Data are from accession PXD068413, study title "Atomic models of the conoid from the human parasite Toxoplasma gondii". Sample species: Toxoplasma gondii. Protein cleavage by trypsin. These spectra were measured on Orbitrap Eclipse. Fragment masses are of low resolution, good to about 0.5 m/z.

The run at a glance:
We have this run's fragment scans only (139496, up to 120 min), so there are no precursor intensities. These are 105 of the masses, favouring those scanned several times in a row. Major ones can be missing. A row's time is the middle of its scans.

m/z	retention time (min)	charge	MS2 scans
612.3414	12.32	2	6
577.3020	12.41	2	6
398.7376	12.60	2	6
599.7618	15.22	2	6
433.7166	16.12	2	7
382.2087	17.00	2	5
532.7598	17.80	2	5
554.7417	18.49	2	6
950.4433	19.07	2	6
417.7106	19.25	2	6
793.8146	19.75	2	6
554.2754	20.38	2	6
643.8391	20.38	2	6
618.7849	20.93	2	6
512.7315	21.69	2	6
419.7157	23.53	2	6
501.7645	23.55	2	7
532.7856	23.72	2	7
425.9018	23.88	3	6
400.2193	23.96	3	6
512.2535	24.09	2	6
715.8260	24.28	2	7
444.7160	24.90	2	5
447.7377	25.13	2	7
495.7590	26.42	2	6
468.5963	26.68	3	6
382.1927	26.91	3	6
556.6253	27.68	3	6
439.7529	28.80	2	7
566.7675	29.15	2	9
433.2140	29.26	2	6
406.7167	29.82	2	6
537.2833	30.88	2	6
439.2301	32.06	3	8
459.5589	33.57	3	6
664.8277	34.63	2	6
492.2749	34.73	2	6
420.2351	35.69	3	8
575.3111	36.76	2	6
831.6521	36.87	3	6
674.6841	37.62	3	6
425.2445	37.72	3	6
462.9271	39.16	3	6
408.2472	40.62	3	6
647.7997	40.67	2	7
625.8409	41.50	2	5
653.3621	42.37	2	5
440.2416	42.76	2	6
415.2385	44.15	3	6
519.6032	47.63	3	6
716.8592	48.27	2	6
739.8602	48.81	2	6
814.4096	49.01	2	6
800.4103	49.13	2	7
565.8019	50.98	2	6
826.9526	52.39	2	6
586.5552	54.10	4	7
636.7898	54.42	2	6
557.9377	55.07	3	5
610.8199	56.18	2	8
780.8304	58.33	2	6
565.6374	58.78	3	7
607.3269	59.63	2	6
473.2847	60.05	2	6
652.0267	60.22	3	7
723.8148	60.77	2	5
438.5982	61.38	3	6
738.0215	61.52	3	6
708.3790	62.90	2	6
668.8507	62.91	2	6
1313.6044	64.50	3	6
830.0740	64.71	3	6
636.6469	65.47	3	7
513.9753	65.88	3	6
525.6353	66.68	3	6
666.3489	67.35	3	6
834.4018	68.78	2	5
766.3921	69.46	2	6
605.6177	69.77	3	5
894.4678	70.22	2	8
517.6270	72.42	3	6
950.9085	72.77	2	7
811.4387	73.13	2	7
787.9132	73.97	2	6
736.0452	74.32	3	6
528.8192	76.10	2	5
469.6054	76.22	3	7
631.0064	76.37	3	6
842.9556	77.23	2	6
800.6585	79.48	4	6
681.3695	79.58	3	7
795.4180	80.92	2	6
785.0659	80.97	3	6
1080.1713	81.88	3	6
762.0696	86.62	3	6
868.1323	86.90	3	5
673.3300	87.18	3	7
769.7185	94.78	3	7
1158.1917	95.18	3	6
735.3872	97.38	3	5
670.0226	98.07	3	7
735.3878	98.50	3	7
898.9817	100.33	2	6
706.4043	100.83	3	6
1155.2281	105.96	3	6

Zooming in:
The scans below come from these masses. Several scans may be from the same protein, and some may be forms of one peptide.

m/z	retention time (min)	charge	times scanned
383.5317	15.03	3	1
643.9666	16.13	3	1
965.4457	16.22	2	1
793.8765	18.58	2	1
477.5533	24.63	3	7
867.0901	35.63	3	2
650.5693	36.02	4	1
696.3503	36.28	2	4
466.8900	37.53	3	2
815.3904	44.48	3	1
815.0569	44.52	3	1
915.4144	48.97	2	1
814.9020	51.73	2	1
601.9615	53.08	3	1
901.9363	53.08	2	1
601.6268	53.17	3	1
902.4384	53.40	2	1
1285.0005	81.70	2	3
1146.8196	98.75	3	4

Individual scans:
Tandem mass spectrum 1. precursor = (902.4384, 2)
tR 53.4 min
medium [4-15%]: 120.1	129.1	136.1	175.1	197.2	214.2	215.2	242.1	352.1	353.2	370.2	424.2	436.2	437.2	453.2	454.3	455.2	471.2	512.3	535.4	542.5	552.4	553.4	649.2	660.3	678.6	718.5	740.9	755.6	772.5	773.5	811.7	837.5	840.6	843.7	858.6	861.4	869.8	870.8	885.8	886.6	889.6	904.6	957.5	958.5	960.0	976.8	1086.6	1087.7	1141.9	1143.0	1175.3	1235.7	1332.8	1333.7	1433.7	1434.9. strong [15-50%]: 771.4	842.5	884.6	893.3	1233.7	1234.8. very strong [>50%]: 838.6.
First choice: QLQTVFEDAPANAENR picked at isotope +1 - high, 99%
Protein: Transporter, major facilitator family protein (TGME49_316280, S8G252)
What each peak is: 120.1 [immonium F] | 175.1 [y1] | 214.2 [a2] | 242.1 [b2] | 352.1 [b3-H2O] | 353.2 [b3-NH3] | 370.2 [b3] | 453.2 [b4-H2O] | 454.3 [b4-NH3] | 542.5 [a5] | 552.4 [b5-H2O] | 553.4 [b5-NH3] | 771.4 [y7] | 772.5 [y7 isotope] | 842.5 [y8] | 843.7 [y8 isotope] | 893.3 [precursor-H2O++] | 957.5 [y9] | 958.5 [y9 isotope] | 1086.6 [y10] | 1087.7 [y10 isotope] | 1233.7 [y11] | 1234.8 [y11 isotope] | 1332.8 [y12] | 1433.7 [y13]

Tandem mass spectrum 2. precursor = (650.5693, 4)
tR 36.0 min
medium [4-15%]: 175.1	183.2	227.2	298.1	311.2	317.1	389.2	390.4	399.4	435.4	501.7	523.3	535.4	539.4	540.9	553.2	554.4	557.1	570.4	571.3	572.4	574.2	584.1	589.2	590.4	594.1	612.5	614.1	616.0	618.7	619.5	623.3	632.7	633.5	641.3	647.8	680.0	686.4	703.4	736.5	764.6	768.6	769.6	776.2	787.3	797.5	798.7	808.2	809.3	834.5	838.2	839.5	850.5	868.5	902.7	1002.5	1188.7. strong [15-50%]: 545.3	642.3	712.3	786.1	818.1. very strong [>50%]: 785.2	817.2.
First choice: QAQAATPEAVPLQSM[+15.9949]AEAGGTENRR - fairly high, 90%
Protein: Transmembrane protein (TGME49_301130, A0A125YPB0)
What each peak is: 175.1 [y1] | 183.2 [b2-NH3] | 311.2 [b3-NH3] | 545.3 [y15+++] | 553.2 [b6-H2O] | 571.3 [b6] | 574.2 [y4] | 647.8 [y12++] | 712.3 [y13++] | 768.6 [y14++] | 817.2 [y15++] | 850.5 [b9-H2O] | 868.5 [b9]

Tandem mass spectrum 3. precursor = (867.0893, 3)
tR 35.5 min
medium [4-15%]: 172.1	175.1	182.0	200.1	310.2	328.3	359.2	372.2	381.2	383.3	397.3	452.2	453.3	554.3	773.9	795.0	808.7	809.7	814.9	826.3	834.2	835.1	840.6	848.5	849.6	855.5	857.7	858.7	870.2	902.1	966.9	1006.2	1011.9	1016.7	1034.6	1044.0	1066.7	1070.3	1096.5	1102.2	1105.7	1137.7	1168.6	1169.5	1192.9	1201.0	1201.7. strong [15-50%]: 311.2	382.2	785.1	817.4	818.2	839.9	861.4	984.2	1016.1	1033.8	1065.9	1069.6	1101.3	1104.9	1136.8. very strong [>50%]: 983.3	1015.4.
First choice: QAQAATPEAVPLQSM[+15.9949]AEAGGTENRR - fairly high, 90%
Protein: Transmembrane protein (TGME49_301130, A0A125YPB0)
What each peak is: 172.1 [a2] | 175.1 [y1] | 182.0 [b2-H2O] | 200.1 [b2] | 310.2 [b3-H2O] | 311.2 [b3-NH3] | 328.3 [b3] | 381.2 [b4-H2O] | 382.2 [b4-NH3] | 383.3 [b4-NH3 isotope] | 452.2 [b5-H2O] | 453.3 [b5-NH3] | 554.3 [b6-NH3] | 817.4 [y15++] | 857.7 [y16-H2O++] | 902.1 [y17++] | 1015.4 [y19++] | 1065.9 [y20++] | 1101.3 [y21++] | 1136.8 [y22++] | 1201.0 [y23++]

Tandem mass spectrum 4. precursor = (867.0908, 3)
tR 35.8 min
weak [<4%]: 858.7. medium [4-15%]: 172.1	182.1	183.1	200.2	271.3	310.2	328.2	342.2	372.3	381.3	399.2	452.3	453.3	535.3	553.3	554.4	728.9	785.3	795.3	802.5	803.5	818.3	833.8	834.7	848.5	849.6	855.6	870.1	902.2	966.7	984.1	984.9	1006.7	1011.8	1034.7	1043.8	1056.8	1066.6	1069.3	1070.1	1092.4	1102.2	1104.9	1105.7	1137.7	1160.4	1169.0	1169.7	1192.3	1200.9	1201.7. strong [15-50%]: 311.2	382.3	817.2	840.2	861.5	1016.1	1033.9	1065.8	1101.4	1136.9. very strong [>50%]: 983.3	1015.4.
Same precursor as scan 3 and at about the same time. The peaks in common include scan 3's b3, y15++, y17++, y19++, y20++, y21++, y22++ and y23++.
First choice: QAQAATPEAVPLQSM[+15.9949]AEAGGTENRR - fairly high, 90%
Protein: Transmembrane protein (TGME49_301130, A0A125YPB0)
What each peak is: 172.1 [a2] | 182.1 [b2-H2O] | 200.2 [b2] | 310.2 [b3-H2O] | 311.2 [b3-NH3] | 328.2 [b3] | 381.3 [b4-H2O] | 382.3 [b4-NH3] | 399.2 [b4] | 452.3 [b5-H2O] | 453.3 [b5-NH3] | 553.3 [b6-H2O] | 554.4 [b6-NH3] | 817.2 [y15++] | 902.2 [y17++] | 966.7 [y18++] | 1015.4 [y19++] | 1065.8 [y20++] | 1069.3 [b22-H2O++] | 1101.4 [y21++] | 1136.9 [y22++] | 1200.9 [y23++]

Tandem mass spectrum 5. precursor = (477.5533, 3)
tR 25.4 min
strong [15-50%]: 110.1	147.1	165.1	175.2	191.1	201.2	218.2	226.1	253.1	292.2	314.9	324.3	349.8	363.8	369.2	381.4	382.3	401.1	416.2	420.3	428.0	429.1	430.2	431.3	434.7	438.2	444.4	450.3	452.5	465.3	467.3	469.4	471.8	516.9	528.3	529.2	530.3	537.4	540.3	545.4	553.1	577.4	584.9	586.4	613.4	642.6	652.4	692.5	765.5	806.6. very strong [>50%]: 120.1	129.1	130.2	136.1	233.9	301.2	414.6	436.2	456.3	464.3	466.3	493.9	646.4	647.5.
First choice: M[+15.9949]DHKFDLM[+15.9949]YAK - high, 98%
Protein: Tubulin alpha chain (P10873)
What each peak is: 110.1 [immonium H] | 120.1 [immonium F] | 129.1 [y1-H2O] | 136.1 [immonium Y] | 147.1 [y1] | 218.2 [y2] | 226.1 [b5+++] | 381.4 [y3] | 452.5 [y7++ or b7++] | 471.8 [precursor-H2O+++] | 528.3 [y4 or b4] | 584.9 [y9++] | 642.6 [y10++]

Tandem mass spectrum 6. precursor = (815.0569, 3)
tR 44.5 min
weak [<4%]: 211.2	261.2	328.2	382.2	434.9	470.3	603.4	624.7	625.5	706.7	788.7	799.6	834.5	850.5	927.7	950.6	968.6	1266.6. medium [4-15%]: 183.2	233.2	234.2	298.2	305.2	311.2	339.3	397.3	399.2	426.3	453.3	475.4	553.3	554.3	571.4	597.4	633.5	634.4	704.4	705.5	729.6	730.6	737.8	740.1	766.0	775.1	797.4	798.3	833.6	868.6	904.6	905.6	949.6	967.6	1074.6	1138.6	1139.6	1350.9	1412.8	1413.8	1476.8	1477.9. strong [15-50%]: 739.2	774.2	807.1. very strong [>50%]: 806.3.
Compared with scan 2, the neutral mass is about 156.10 Da lighter. The peaks in common include that scan's b6 and b9. Shifted by that mass, divided by the ion's charge: that scan's y15++ to 739.2 (y14++ here).
First choice: QAQAATPEAVPLQSM[+15.9949]AEAGGTENR - high, 99%
Protein: Transmembrane protein (TGME49_301130, A0A125YPB0)
What each peak is: 183.2 [b2-NH3] | 328.2 [b3] | 399.2 [b4] | 470.3 [b5] | 553.3 [b6-H2O] | 571.4 [b6] | 633.5 [y6] | 634.4 [y6 isotope] | 704.4 [y7] | 705.5 [y7 isotope] | 739.2 [y14++] | 788.7 [y15++] | 797.4 [b8 or b16-H2O++] | 806.3 [b16++] | 833.6 [y8] | 834.5 [y8 isotope] | 850.5 [b9-H2O] | 868.6 [b9] | 904.6 [y9] | 905.6 [y9 isotope] | 949.6 [b10-H2O] | 967.6 [b10] | 968.6 [b10 isotope] | 1138.6 [y11] | 1139.6 [y11 isotope] | 1266.6 [y12] | 1476.8 [y14] | 1477.9 [y14 isotope]

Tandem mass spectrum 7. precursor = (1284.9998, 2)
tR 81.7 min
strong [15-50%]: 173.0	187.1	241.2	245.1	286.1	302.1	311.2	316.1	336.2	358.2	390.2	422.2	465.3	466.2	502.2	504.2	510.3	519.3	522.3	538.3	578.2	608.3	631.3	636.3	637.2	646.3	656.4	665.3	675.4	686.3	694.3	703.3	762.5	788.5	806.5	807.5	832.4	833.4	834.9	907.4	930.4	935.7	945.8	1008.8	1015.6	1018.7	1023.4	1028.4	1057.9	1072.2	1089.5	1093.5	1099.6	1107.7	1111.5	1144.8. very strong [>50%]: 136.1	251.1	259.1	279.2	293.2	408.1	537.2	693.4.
First choice: DYEEVGIETAEGEGEEEGYGDEY - high, 99%
Protein: Tubulin alpha chain (P10873)
What each peak is: 136.1 [immonium Y] | 251.1 [a2] | 279.2 [b2] | 293.2 [y2-H2O] | 311.2 [y2] | 390.2 [b3-H2O] | 408.1 [b3] | 465.3 [y4-H2O] | 519.3 [b4-H2O] | 537.2 [b4] | 538.3 [b4 isotope] | 608.3 [a5] | 636.3 [b5] | 646.3 [y5] | 665.3 [a6] | 675.4 [b6-H2O] | 686.3 [y6-NH3] | 693.4 [b6] | 694.3 [b6 isotope] | 703.3 [y6] | 788.5 [b7-H2O] | 806.5 [b7] | 807.5 [b7 isotope] | 832.4 [y7] | 907.4 [a8] | 1089.5 [b10-H2O] | 1107.7 [b10]

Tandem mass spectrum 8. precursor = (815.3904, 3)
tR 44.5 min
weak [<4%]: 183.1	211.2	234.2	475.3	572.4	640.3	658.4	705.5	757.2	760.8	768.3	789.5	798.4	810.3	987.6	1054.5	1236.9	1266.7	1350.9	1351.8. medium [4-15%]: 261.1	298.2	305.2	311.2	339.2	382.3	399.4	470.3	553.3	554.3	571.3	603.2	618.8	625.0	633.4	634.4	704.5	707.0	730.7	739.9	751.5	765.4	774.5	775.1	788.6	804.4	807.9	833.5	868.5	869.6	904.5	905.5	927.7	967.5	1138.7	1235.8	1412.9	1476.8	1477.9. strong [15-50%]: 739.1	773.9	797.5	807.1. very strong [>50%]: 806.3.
First choice: QAQAATPEAVPLQSM[+15.9949]AEAGGTENR picked at isotope +1 - high, 99%
Protein: Transmembrane protein (TGME49_301130, A0A125YPB0)
What each peak is: 311.2 [b3-NH3] | 382.3 [b4-NH3] | 399.4 [b4] | 470.3 [b5] | 553.3 [b6-H2O] | 633.4 [y6] | 704.5 [y7] | 705.5 [y7 isotope] | 739.1 [y14++] | 788.6 [y15++] | 797.5 [b8] | 798.4 [b8 isotope] | 806.3 [b16++] | 833.5 [y8] | 868.5 [b9] | 904.5 [y9] | 967.5 [b10] | 987.6 [y19++] | 1138.7 [y11] | 1266.7 [y12] | 1476.8 [y14] | 1477.9 [y14 isotope]

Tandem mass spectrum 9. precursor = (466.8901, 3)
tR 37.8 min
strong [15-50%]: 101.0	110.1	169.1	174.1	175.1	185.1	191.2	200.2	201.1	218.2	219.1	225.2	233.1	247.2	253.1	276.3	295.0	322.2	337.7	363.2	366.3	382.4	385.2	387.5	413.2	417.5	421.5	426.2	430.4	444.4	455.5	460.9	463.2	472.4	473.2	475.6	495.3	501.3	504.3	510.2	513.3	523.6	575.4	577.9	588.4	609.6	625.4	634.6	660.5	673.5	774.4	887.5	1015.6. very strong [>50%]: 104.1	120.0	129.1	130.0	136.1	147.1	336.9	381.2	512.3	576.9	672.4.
Against scan 5, the neutral mass is about 31.99 Da lighter. Recurring here: that scan's y1, y2 and y3.
First choice: MDHKFDLMYAK - high, 99%
Protein: Tubulin alpha chain (P10873)
What each peak is: 104.1 [immonium M] | 110.1 [immonium H] | 120.0 [immonium F] | 129.1 [y1-H2O] | 136.1 [immonium Y] | 147.1 [y1] | 191.2 [y3++] | 200.2 [y2-H2O] | 218.2 [y2] | 247.2 [b2] | 381.2 [y3] | 385.2 [y9+++] | 444.4 [y7++ or b7++] | 495.3 [b4-NH3 or y4-NH3] | 512.3 [y4 or b4] | 576.9 [y9++] | 625.4 [y5] | 634.6 [y10++] | 774.4 [b6] | 887.5 [y7] | 1015.6 [y8]

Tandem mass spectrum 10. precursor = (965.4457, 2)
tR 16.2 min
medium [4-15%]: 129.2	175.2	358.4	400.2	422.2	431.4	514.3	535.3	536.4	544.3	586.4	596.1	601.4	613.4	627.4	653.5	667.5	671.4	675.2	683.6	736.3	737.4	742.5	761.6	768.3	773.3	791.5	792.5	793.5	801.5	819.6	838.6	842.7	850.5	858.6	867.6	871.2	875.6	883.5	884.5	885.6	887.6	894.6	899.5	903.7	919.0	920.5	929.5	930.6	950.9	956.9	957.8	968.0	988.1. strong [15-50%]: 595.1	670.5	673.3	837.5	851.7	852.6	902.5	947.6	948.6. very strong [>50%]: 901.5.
First choice: IDAAQQDVSC[+57.0215]GDNRPQR - fairly high, 90%
Protein: Transporter, major facilitator family protein (TGME49_316280, S8G252)
What each peak is: 175.2 [y1] | 400.2 [y3] | 536.4 [y9-H2O++] | 595.1 [y10++] | 627.4 [b6] | 653.5 [y5-NH3] | 670.5 [y5] | 671.4 [y5 isotope] | 742.5 [b7] | 851.7 [y15++]

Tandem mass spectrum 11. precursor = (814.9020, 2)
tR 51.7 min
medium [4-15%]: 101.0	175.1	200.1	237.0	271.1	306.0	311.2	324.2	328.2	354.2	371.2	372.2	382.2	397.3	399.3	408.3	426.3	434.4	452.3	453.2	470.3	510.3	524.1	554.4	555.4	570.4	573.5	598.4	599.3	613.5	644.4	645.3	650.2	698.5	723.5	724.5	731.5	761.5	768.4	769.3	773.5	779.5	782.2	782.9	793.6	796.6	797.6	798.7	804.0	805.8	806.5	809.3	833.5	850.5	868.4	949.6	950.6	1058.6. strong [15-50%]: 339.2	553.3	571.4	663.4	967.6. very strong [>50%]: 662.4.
Relative to scan 6, this peptide measures about 814.36 Da lighter. The peaks in common include that scan's b3, b4, b5, b6, b9 and b10. Shifted by that mass: that scan's y11 to 324.2 (y3 here), y14 to 662.4 (y6 here).
First choice: QAQAATPEAVPLQSM[+15.9949]A - high, 99%
Protein: Transmembrane protein (TGME49_301130, A0A125YPB0)
What each peak is: 200.1 [b2] | 311.2 [b3-NH3] | 324.2 [y3] | 328.2 [b3] | 382.2 [b4-NH3] | 399.3 [b4] | 452.3 [b5-H2O or y4] | 470.3 [b5] | 553.3 [b6-H2O] | 571.4 [b6] | 644.4 [y6-H2O] | 662.4 [y6] | 663.4 [y6 isotope] | 761.5 [y7] | 779.5 [b8-H2O] | 797.6 [b8] | 850.5 [b9-H2O] | 868.4 [b9] | 949.6 [b10-H2O] | 950.6 [b10-H2O isotope] | 967.6 [b10] | 1058.6 [y10]

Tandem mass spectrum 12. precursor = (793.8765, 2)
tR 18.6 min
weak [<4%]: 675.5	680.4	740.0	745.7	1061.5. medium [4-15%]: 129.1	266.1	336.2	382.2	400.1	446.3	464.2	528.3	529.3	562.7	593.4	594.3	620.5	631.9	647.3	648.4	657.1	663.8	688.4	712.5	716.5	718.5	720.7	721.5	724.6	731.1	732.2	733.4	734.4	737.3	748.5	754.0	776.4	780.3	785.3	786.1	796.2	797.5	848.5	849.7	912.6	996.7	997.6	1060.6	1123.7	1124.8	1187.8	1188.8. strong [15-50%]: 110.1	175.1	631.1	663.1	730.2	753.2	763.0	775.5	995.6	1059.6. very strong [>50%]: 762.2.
First choice: M[+15.9949]DHKFDLM[+15.9949]YAKR - high, 99%
Protein: Tubulin alpha chain (P10873)
What each peak is: 110.1 [immonium H] | 175.1 [y1] | 382.2 [b3-H2O] | 400.1 [b3] | 528.3 [b4] | 647.3 [a5] | 663.1 [y10++] | 675.5 [b5] | 720.7 [y11++] | 797.5 [y6] | 912.6 [y7] | 1059.6 [y8] | 1060.6 [y8 isotope] | 1187.8 [y9]

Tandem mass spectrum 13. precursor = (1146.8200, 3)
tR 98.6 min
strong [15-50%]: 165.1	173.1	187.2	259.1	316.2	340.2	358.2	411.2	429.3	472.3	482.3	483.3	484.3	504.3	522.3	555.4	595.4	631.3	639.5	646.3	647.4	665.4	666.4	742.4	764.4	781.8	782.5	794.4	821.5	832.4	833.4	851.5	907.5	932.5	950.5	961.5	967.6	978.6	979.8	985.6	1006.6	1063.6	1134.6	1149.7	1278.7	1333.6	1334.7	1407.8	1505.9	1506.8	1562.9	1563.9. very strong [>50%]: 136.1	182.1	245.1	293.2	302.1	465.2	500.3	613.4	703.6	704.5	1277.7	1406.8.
Relative to scan 7, this peptide measures about 869.45 Da heavier. Shared peaks include scan 7's y5 and y7. Moved by the same mass: scan 7's b3 to 1277.7 (b11 here), b4 to 1406.8 (b12 here), b6 to 1562.9 (b14 here).
First choice: EDLAALEKDYEEVGIETAEGEGEEEGYGDEY - high, 99%
Protein: Tubulin alpha chain (P10873)
What each peak is: 136.1 [immonium Y] | 182.1 [y1] | 245.1 [b2] | 340.2 [b3-H2O] | 358.2 [b3] | 411.2 [b4-H2O] | 429.3 [b4] | 472.3 [a5] | 482.3 [b5-H2O] | 483.3 [y4] | 500.3 [b5] | 595.4 [b6-H2O] | 613.4 [b6] | 639.5 [b11++] | 646.3 [y5] | 742.4 [b7] | 832.4 [y7] | 961.5 [y8] | 967.6 [b9-H2O or y18++] | 985.6 [b9] | 1277.7 [b11] | 1278.7 [b11 isotope] | 1333.6 [y12] | 1334.7 [y12 isotope] | 1406.8 [b12] | 1407.8 [b12 isotope] | 1505.9 [y27++ or b13] | 1562.9 [b14] | 1563.9 [b14 isotope]

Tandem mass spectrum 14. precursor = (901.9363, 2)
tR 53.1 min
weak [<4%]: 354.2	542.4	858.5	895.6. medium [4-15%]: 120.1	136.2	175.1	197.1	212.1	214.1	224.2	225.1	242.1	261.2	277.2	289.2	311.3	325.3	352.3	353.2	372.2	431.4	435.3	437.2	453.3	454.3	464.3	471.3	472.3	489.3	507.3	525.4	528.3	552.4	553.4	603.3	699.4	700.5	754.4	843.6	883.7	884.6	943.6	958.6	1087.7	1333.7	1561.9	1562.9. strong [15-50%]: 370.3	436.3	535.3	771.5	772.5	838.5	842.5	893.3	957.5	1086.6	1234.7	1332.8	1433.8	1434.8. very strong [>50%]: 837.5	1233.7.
First choice: QLQTVFEDAPANAENR - high, 99%
Protein: Transporter, major facilitator family protein (TGME49_316280, S8G252)
What each peak is: 120.1 [immonium F] | 175.1 [y1] | 224.2 [b2-H2O] | 225.1 [b2-NH3] | 242.1 [b2] | 289.2 [y2] | 352.3 [b3-H2O] | 353.2 [b3-NH3] | 370.3 [b3] | 453.3 [b4-H2O] | 471.3 [b4] | 489.3 [y4] | 542.4 [a5] | 552.4 [b5-H2O] | 603.3 [y5] | 699.4 [b6-H2O] | 700.5 [b6-NH3] | 754.4 [y7-NH3] | 771.5 [y7] | 772.5 [y7 isotope] | 842.5 [y8] | 843.6 [y8 isotope] | 893.3 [precursor-H2O++] | 943.6 [b8-H2O] | 957.5 [y9] | 958.6 [y9 isotope] | 1086.6 [y10] | 1087.7 [y10 isotope] | 1233.7 [y11] | 1234.7 [y11 isotope] | 1332.8 [y12] | 1333.7 [y12 isotope] | 1433.8 [y13] | 1434.8 [y13 isotope] | 1561.9 [y14] | 1562.9 [y14 isotope]

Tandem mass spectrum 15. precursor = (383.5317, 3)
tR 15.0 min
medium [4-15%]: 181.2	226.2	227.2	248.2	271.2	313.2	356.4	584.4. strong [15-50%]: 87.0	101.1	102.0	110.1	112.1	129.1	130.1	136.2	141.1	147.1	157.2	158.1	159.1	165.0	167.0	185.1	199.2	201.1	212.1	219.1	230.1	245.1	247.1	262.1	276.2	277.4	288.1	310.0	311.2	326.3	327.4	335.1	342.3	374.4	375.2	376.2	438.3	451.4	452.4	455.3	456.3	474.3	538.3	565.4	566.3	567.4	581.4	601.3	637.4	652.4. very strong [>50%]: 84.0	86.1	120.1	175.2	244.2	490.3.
First choice: RSPNENYLR - fairly high, 90%
What each peak is: 86.1 [immonium L/I] | 129.1 [a1] | 136.2 [immonium Y] | 157.2 [y1-H2O] | 175.2 [y1] | 226.2 [y3++ or b2-H2O] | 244.2 [b2] | 271.2 [y2-NH3] | 288.1 [y2] | 313.2 [a3] | 451.4 [y3] | 455.3 [b4] | 565.4 [y4] | 566.3 [b5-H2O] | 584.4 [b5]

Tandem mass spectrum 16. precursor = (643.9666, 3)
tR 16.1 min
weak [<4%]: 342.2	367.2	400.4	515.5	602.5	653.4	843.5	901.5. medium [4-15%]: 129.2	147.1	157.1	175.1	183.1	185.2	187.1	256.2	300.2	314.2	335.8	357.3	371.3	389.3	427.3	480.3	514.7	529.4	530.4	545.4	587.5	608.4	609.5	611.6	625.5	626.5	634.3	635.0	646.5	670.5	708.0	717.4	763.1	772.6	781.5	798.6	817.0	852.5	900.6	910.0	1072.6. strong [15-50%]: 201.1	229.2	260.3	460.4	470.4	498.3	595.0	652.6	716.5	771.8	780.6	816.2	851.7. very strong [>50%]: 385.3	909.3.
Same neutral mass as scan 10, in a different charge state and at about the same time. Shared peaks include that scan's y1, y3, y5, y10++ and y15++.
First choice: IDAAQQDVSC[+57.0215]GDNRPQR - high, 99%
Protein: Transporter, major facilitator family protein (TGME49_316280, S8G252)
What each peak is: 157.1 [y1-H2O] | 175.1 [y1] | 201.1 [a2] | 229.2 [b2] | 300.2 [b3] | 314.2 [b6++] | 335.8 [y5++] | 371.3 [b4] | 400.4 [y3] | 545.4 [y9++] | 595.0 [y10++] | 652.6 [y11++] | 670.5 [y5] | 716.5 [y12++] | 780.6 [y13++] | 816.2 [y14++] | 851.7 [y15++] | 909.3 [y16++]

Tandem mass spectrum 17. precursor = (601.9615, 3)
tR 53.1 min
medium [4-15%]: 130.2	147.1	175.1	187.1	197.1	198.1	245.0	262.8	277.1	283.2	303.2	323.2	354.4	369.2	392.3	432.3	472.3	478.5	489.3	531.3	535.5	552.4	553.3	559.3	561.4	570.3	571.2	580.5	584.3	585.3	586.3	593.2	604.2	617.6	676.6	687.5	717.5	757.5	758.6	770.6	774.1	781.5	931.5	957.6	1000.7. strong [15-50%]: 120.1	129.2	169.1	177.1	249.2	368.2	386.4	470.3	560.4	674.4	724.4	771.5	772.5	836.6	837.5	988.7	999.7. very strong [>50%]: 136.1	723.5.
First choice: QLQTVFEDAPANAENR picked at isotope +1 - high, 99%
Protein: Transporter, major facilitator family protein (TGME49_316280, S8G252)
What each peak is: 120.1 [immonium F] | 175.1 [y1] | 386.4 [y7++] | 472.3 [y4-NH3 or b8-H2O++] | 489.3 [y4] | 552.4 [b5-H2O] | 570.3 [b5] | 585.3 [y5-H2O] | 617.6 [y11++] | 674.4 [y6] | 717.5 [b6 or y13++] | 771.5 [y7] | 772.5 [y7 isotope] | 781.5 [y14++] | 957.6 [y9]

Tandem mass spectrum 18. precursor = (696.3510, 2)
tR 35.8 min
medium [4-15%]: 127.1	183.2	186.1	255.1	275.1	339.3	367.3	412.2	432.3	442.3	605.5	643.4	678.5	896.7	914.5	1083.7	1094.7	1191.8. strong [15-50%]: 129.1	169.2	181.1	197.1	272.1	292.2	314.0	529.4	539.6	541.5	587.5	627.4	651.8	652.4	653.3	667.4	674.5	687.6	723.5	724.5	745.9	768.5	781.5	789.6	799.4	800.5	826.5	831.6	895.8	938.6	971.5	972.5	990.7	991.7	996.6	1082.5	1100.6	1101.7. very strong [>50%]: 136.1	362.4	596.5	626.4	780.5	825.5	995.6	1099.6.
First choice: LSPVGLGTASSC[+57.0215]SR - high, 99%
Protein: Transporter, major facilitator family protein (TGME49_316280, S8G252)
What each peak is: 183.2 [b2-H2O] | 596.5 [y5 or y12++] | 667.4 [y6] | 687.6 [precursor-H2O++] | 768.5 [y7] | 825.5 [y8] | 826.5 [y8 isotope] | 938.6 [y9] | 995.6 [y10] | 996.6 [y10 isotope] | 1094.7 [y11] | 1191.8 [y12]

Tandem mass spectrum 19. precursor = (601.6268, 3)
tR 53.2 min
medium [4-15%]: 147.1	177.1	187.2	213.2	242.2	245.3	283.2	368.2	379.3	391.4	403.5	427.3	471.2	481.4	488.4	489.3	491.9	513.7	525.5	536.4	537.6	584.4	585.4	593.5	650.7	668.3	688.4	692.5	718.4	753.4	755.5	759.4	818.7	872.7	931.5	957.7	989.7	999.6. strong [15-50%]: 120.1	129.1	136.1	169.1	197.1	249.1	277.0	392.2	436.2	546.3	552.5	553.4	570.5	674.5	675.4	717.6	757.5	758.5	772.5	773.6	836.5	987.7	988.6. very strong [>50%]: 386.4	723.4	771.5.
Same neutral mass as scan 14, in a different charge state and at about the same time. The peaks in common include scan 14's b2, y4, y7 and y9.
First choice: QLQTVFEDAPANAENR - high, 99%
Protein: Transporter, major facilitator family protein (TGME49_316280, S8G252)
What each peak is: 120.1 [immonium F] | 242.2 [b2] | 245.3 [y4++] | 386.4 [y7++] | 481.4 [b8++] | 489.3 [y4] | 552.5 [b5-H2O] | 553.4 [b5-NH3] | 570.5 [b5] | 674.5 [y6] | 675.4 [y6 isotope] | 717.6 [b6 or y13++] | 753.4 [y7-H2O] | 771.5 [y7] | 772.5 [y7 isotope] | 957.7 [y9]

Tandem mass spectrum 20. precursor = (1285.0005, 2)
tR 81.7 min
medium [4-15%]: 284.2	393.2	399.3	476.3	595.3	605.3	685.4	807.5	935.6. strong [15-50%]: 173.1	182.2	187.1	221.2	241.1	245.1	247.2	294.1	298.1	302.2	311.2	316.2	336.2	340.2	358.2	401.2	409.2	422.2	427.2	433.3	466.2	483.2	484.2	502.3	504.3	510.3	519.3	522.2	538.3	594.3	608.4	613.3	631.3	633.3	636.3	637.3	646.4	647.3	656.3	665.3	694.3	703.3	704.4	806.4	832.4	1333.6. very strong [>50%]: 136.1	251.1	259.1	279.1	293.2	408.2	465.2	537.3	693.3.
The same precursor as scan 7 and at about the same time. The peaks in common include scan 7's b4, b5, b6, b7, y2, y5, y6 and y7.
First choice: DYEEVGIETAEGEGEEEGYGDEY - high, 99%
Protein: Tubulin alpha chain (P10873)
What each peak is: 136.1 [immonium Y] | 182.2 [y1] | 251.1 [a2] | 279.1 [b2] | 293.2 [y2-H2O] | 311.2 [y2] | 408.2 [b3] | 409.2 [b3 isotope] | 465.2 [y4-H2O] | 466.2 [y4-H2O isotope] | 483.2 [y4] | 519.3 [b4-H2O] | 537.3 [b4] | 538.3 [b4 isotope] | 608.4 [a5] | 636.3 [b5] | 646.4 [y5] | 665.3 [a6] | 685.4 [y6-H2O] | 693.3 [b6] | 694.3 [b6 isotope] | 703.3 [y6] | 806.4 [b7] | 807.5 [b7 isotope] | 832.4 [y7] | 935.6 [b8] | 1333.6 [y12]

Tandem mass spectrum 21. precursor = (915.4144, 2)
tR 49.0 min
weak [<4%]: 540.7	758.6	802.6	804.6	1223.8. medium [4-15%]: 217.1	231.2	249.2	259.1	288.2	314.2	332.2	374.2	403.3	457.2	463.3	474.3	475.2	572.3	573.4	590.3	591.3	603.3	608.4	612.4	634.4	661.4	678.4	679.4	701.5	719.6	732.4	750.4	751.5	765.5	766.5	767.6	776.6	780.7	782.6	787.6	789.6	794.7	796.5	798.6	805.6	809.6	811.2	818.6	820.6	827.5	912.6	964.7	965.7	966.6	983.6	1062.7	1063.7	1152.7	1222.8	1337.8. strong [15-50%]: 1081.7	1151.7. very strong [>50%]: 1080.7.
First choice: EFDTDAAPAFSSQTSQK - high, 99%
Protein: Transmembrane protein (TGME49_301130, A0A125YPB0)
What each peak is: 249.2 [a2] | 374.2 [b3-H2O] | 463.3 [y4] | 475.2 [b4-H2O] | 590.3 [b5-H2O] | 608.4 [b5] | 661.4 [b6-H2O or y6-NH3] | 678.4 [y6] | 679.4 [b6] | 732.4 [b7-H2O] | 750.4 [b7] | 751.5 [b7 isotope] | 765.5 [y7] | 766.5 [y7 isotope] | 912.6 [y8] | 965.7 [y9-H2O] | 983.6 [y9] | 1062.7 [y10-H2O] | 1063.7 [y10-NH3] | 1080.7 [y10] | 1081.7 [y10 isotope] | 1151.7 [y11] | 1152.7 [y11 isotope] | 1222.8 [y12] | 1223.8 [y12 isotope] | 1337.8 [y13]

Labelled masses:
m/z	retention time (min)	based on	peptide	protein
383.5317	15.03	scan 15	RSPNENYLR	-
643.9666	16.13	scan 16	IDAAQQDVSC[+57.0215]GDNRPQR	Transporter, major facilitator family protein (S8G252)
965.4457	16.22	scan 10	IDAAQQDVSC[+57.0215]GDNRPQR	Transporter, major facilitator family protein (S8G252)
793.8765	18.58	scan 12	M[+15.9949]DHKFDLM[+15.9949]YAKR	Tubulin alpha chain (P10873)
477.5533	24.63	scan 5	M[+15.9949]DHKFDLM[+15.9949]YAK	Tubulin alpha chain (P10873)
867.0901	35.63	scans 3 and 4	QAQAATPEAVPLQSM[+15.9949]AEAGGTENRR	Transmembrane protein (A0A125YPB0)
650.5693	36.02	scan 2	QAQAATPEAVPLQSM[+15.9949]AEAGGTENRR	Transmembrane protein (A0A125YPB0)
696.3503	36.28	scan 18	LSPVGLGTASSC[+57.0215]SR	Transporter, major facilitator family protein (S8G252)
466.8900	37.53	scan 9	MDHKFDLMYAK	Tubulin alpha chain (P10873)
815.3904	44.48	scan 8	QAQAATPEAVPLQSM[+15.9949]AEAGGTENR picked at isotope +1	Transmembrane protein (A0A125YPB0)
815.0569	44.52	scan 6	QAQAATPEAVPLQSM[+15.9949]AEAGGTENR	Transmembrane protein (A0A125YPB0)
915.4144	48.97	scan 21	EFDTDAAPAFSSQTSQK	Transmembrane protein (A0A125YPB0)
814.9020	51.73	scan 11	QAQAATPEAVPLQSM[+15.9949]A	Transmembrane protein (A0A125YPB0)
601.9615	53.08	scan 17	QLQTVFEDAPANAENR picked at isotope +1	Transporter, major facilitator family protein (S8G252)
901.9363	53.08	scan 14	QLQTVFEDAPANAENR	Transporter, major facilitator family protein (S8G252)
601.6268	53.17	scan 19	QLQTVFEDAPANAENR	Transporter, major facilitator family protein (S8G252)
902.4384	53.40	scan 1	QLQTVFEDAPANAENR picked at isotope +1	Transporter, major facilitator family protein (S8G252)
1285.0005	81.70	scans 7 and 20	DYEEVGIETAEGEGEEEGYGDEY	Tubulin alpha chain (P10873)
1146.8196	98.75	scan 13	EDLAALEKDYEEVGIETAEGEGEEEGYGDEY	Tubulin alpha chain (P10873)

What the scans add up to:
- Scans 1, 10, 14, 16, 17, 18 and 19: 3 peptides of Transporter, major facilitator family protein (TGME49_316280, S8G252). These scans cover residues 93-106 and 493-525 of its 531 residues.
- Scans 2, 3, 4, 6, 8, 11 and 21: 4 peptides of Transmembrane protein (TGME49_301130, A0A125YPB0). These scans cover residues 72-113 of its 127 residues.
- Scans 5, 7, 9, 12, 13 and 20: 4 peptides of Tubulin alpha chain (P10873). These scans cover residues 391-402 and 423-453 of its 453 residues.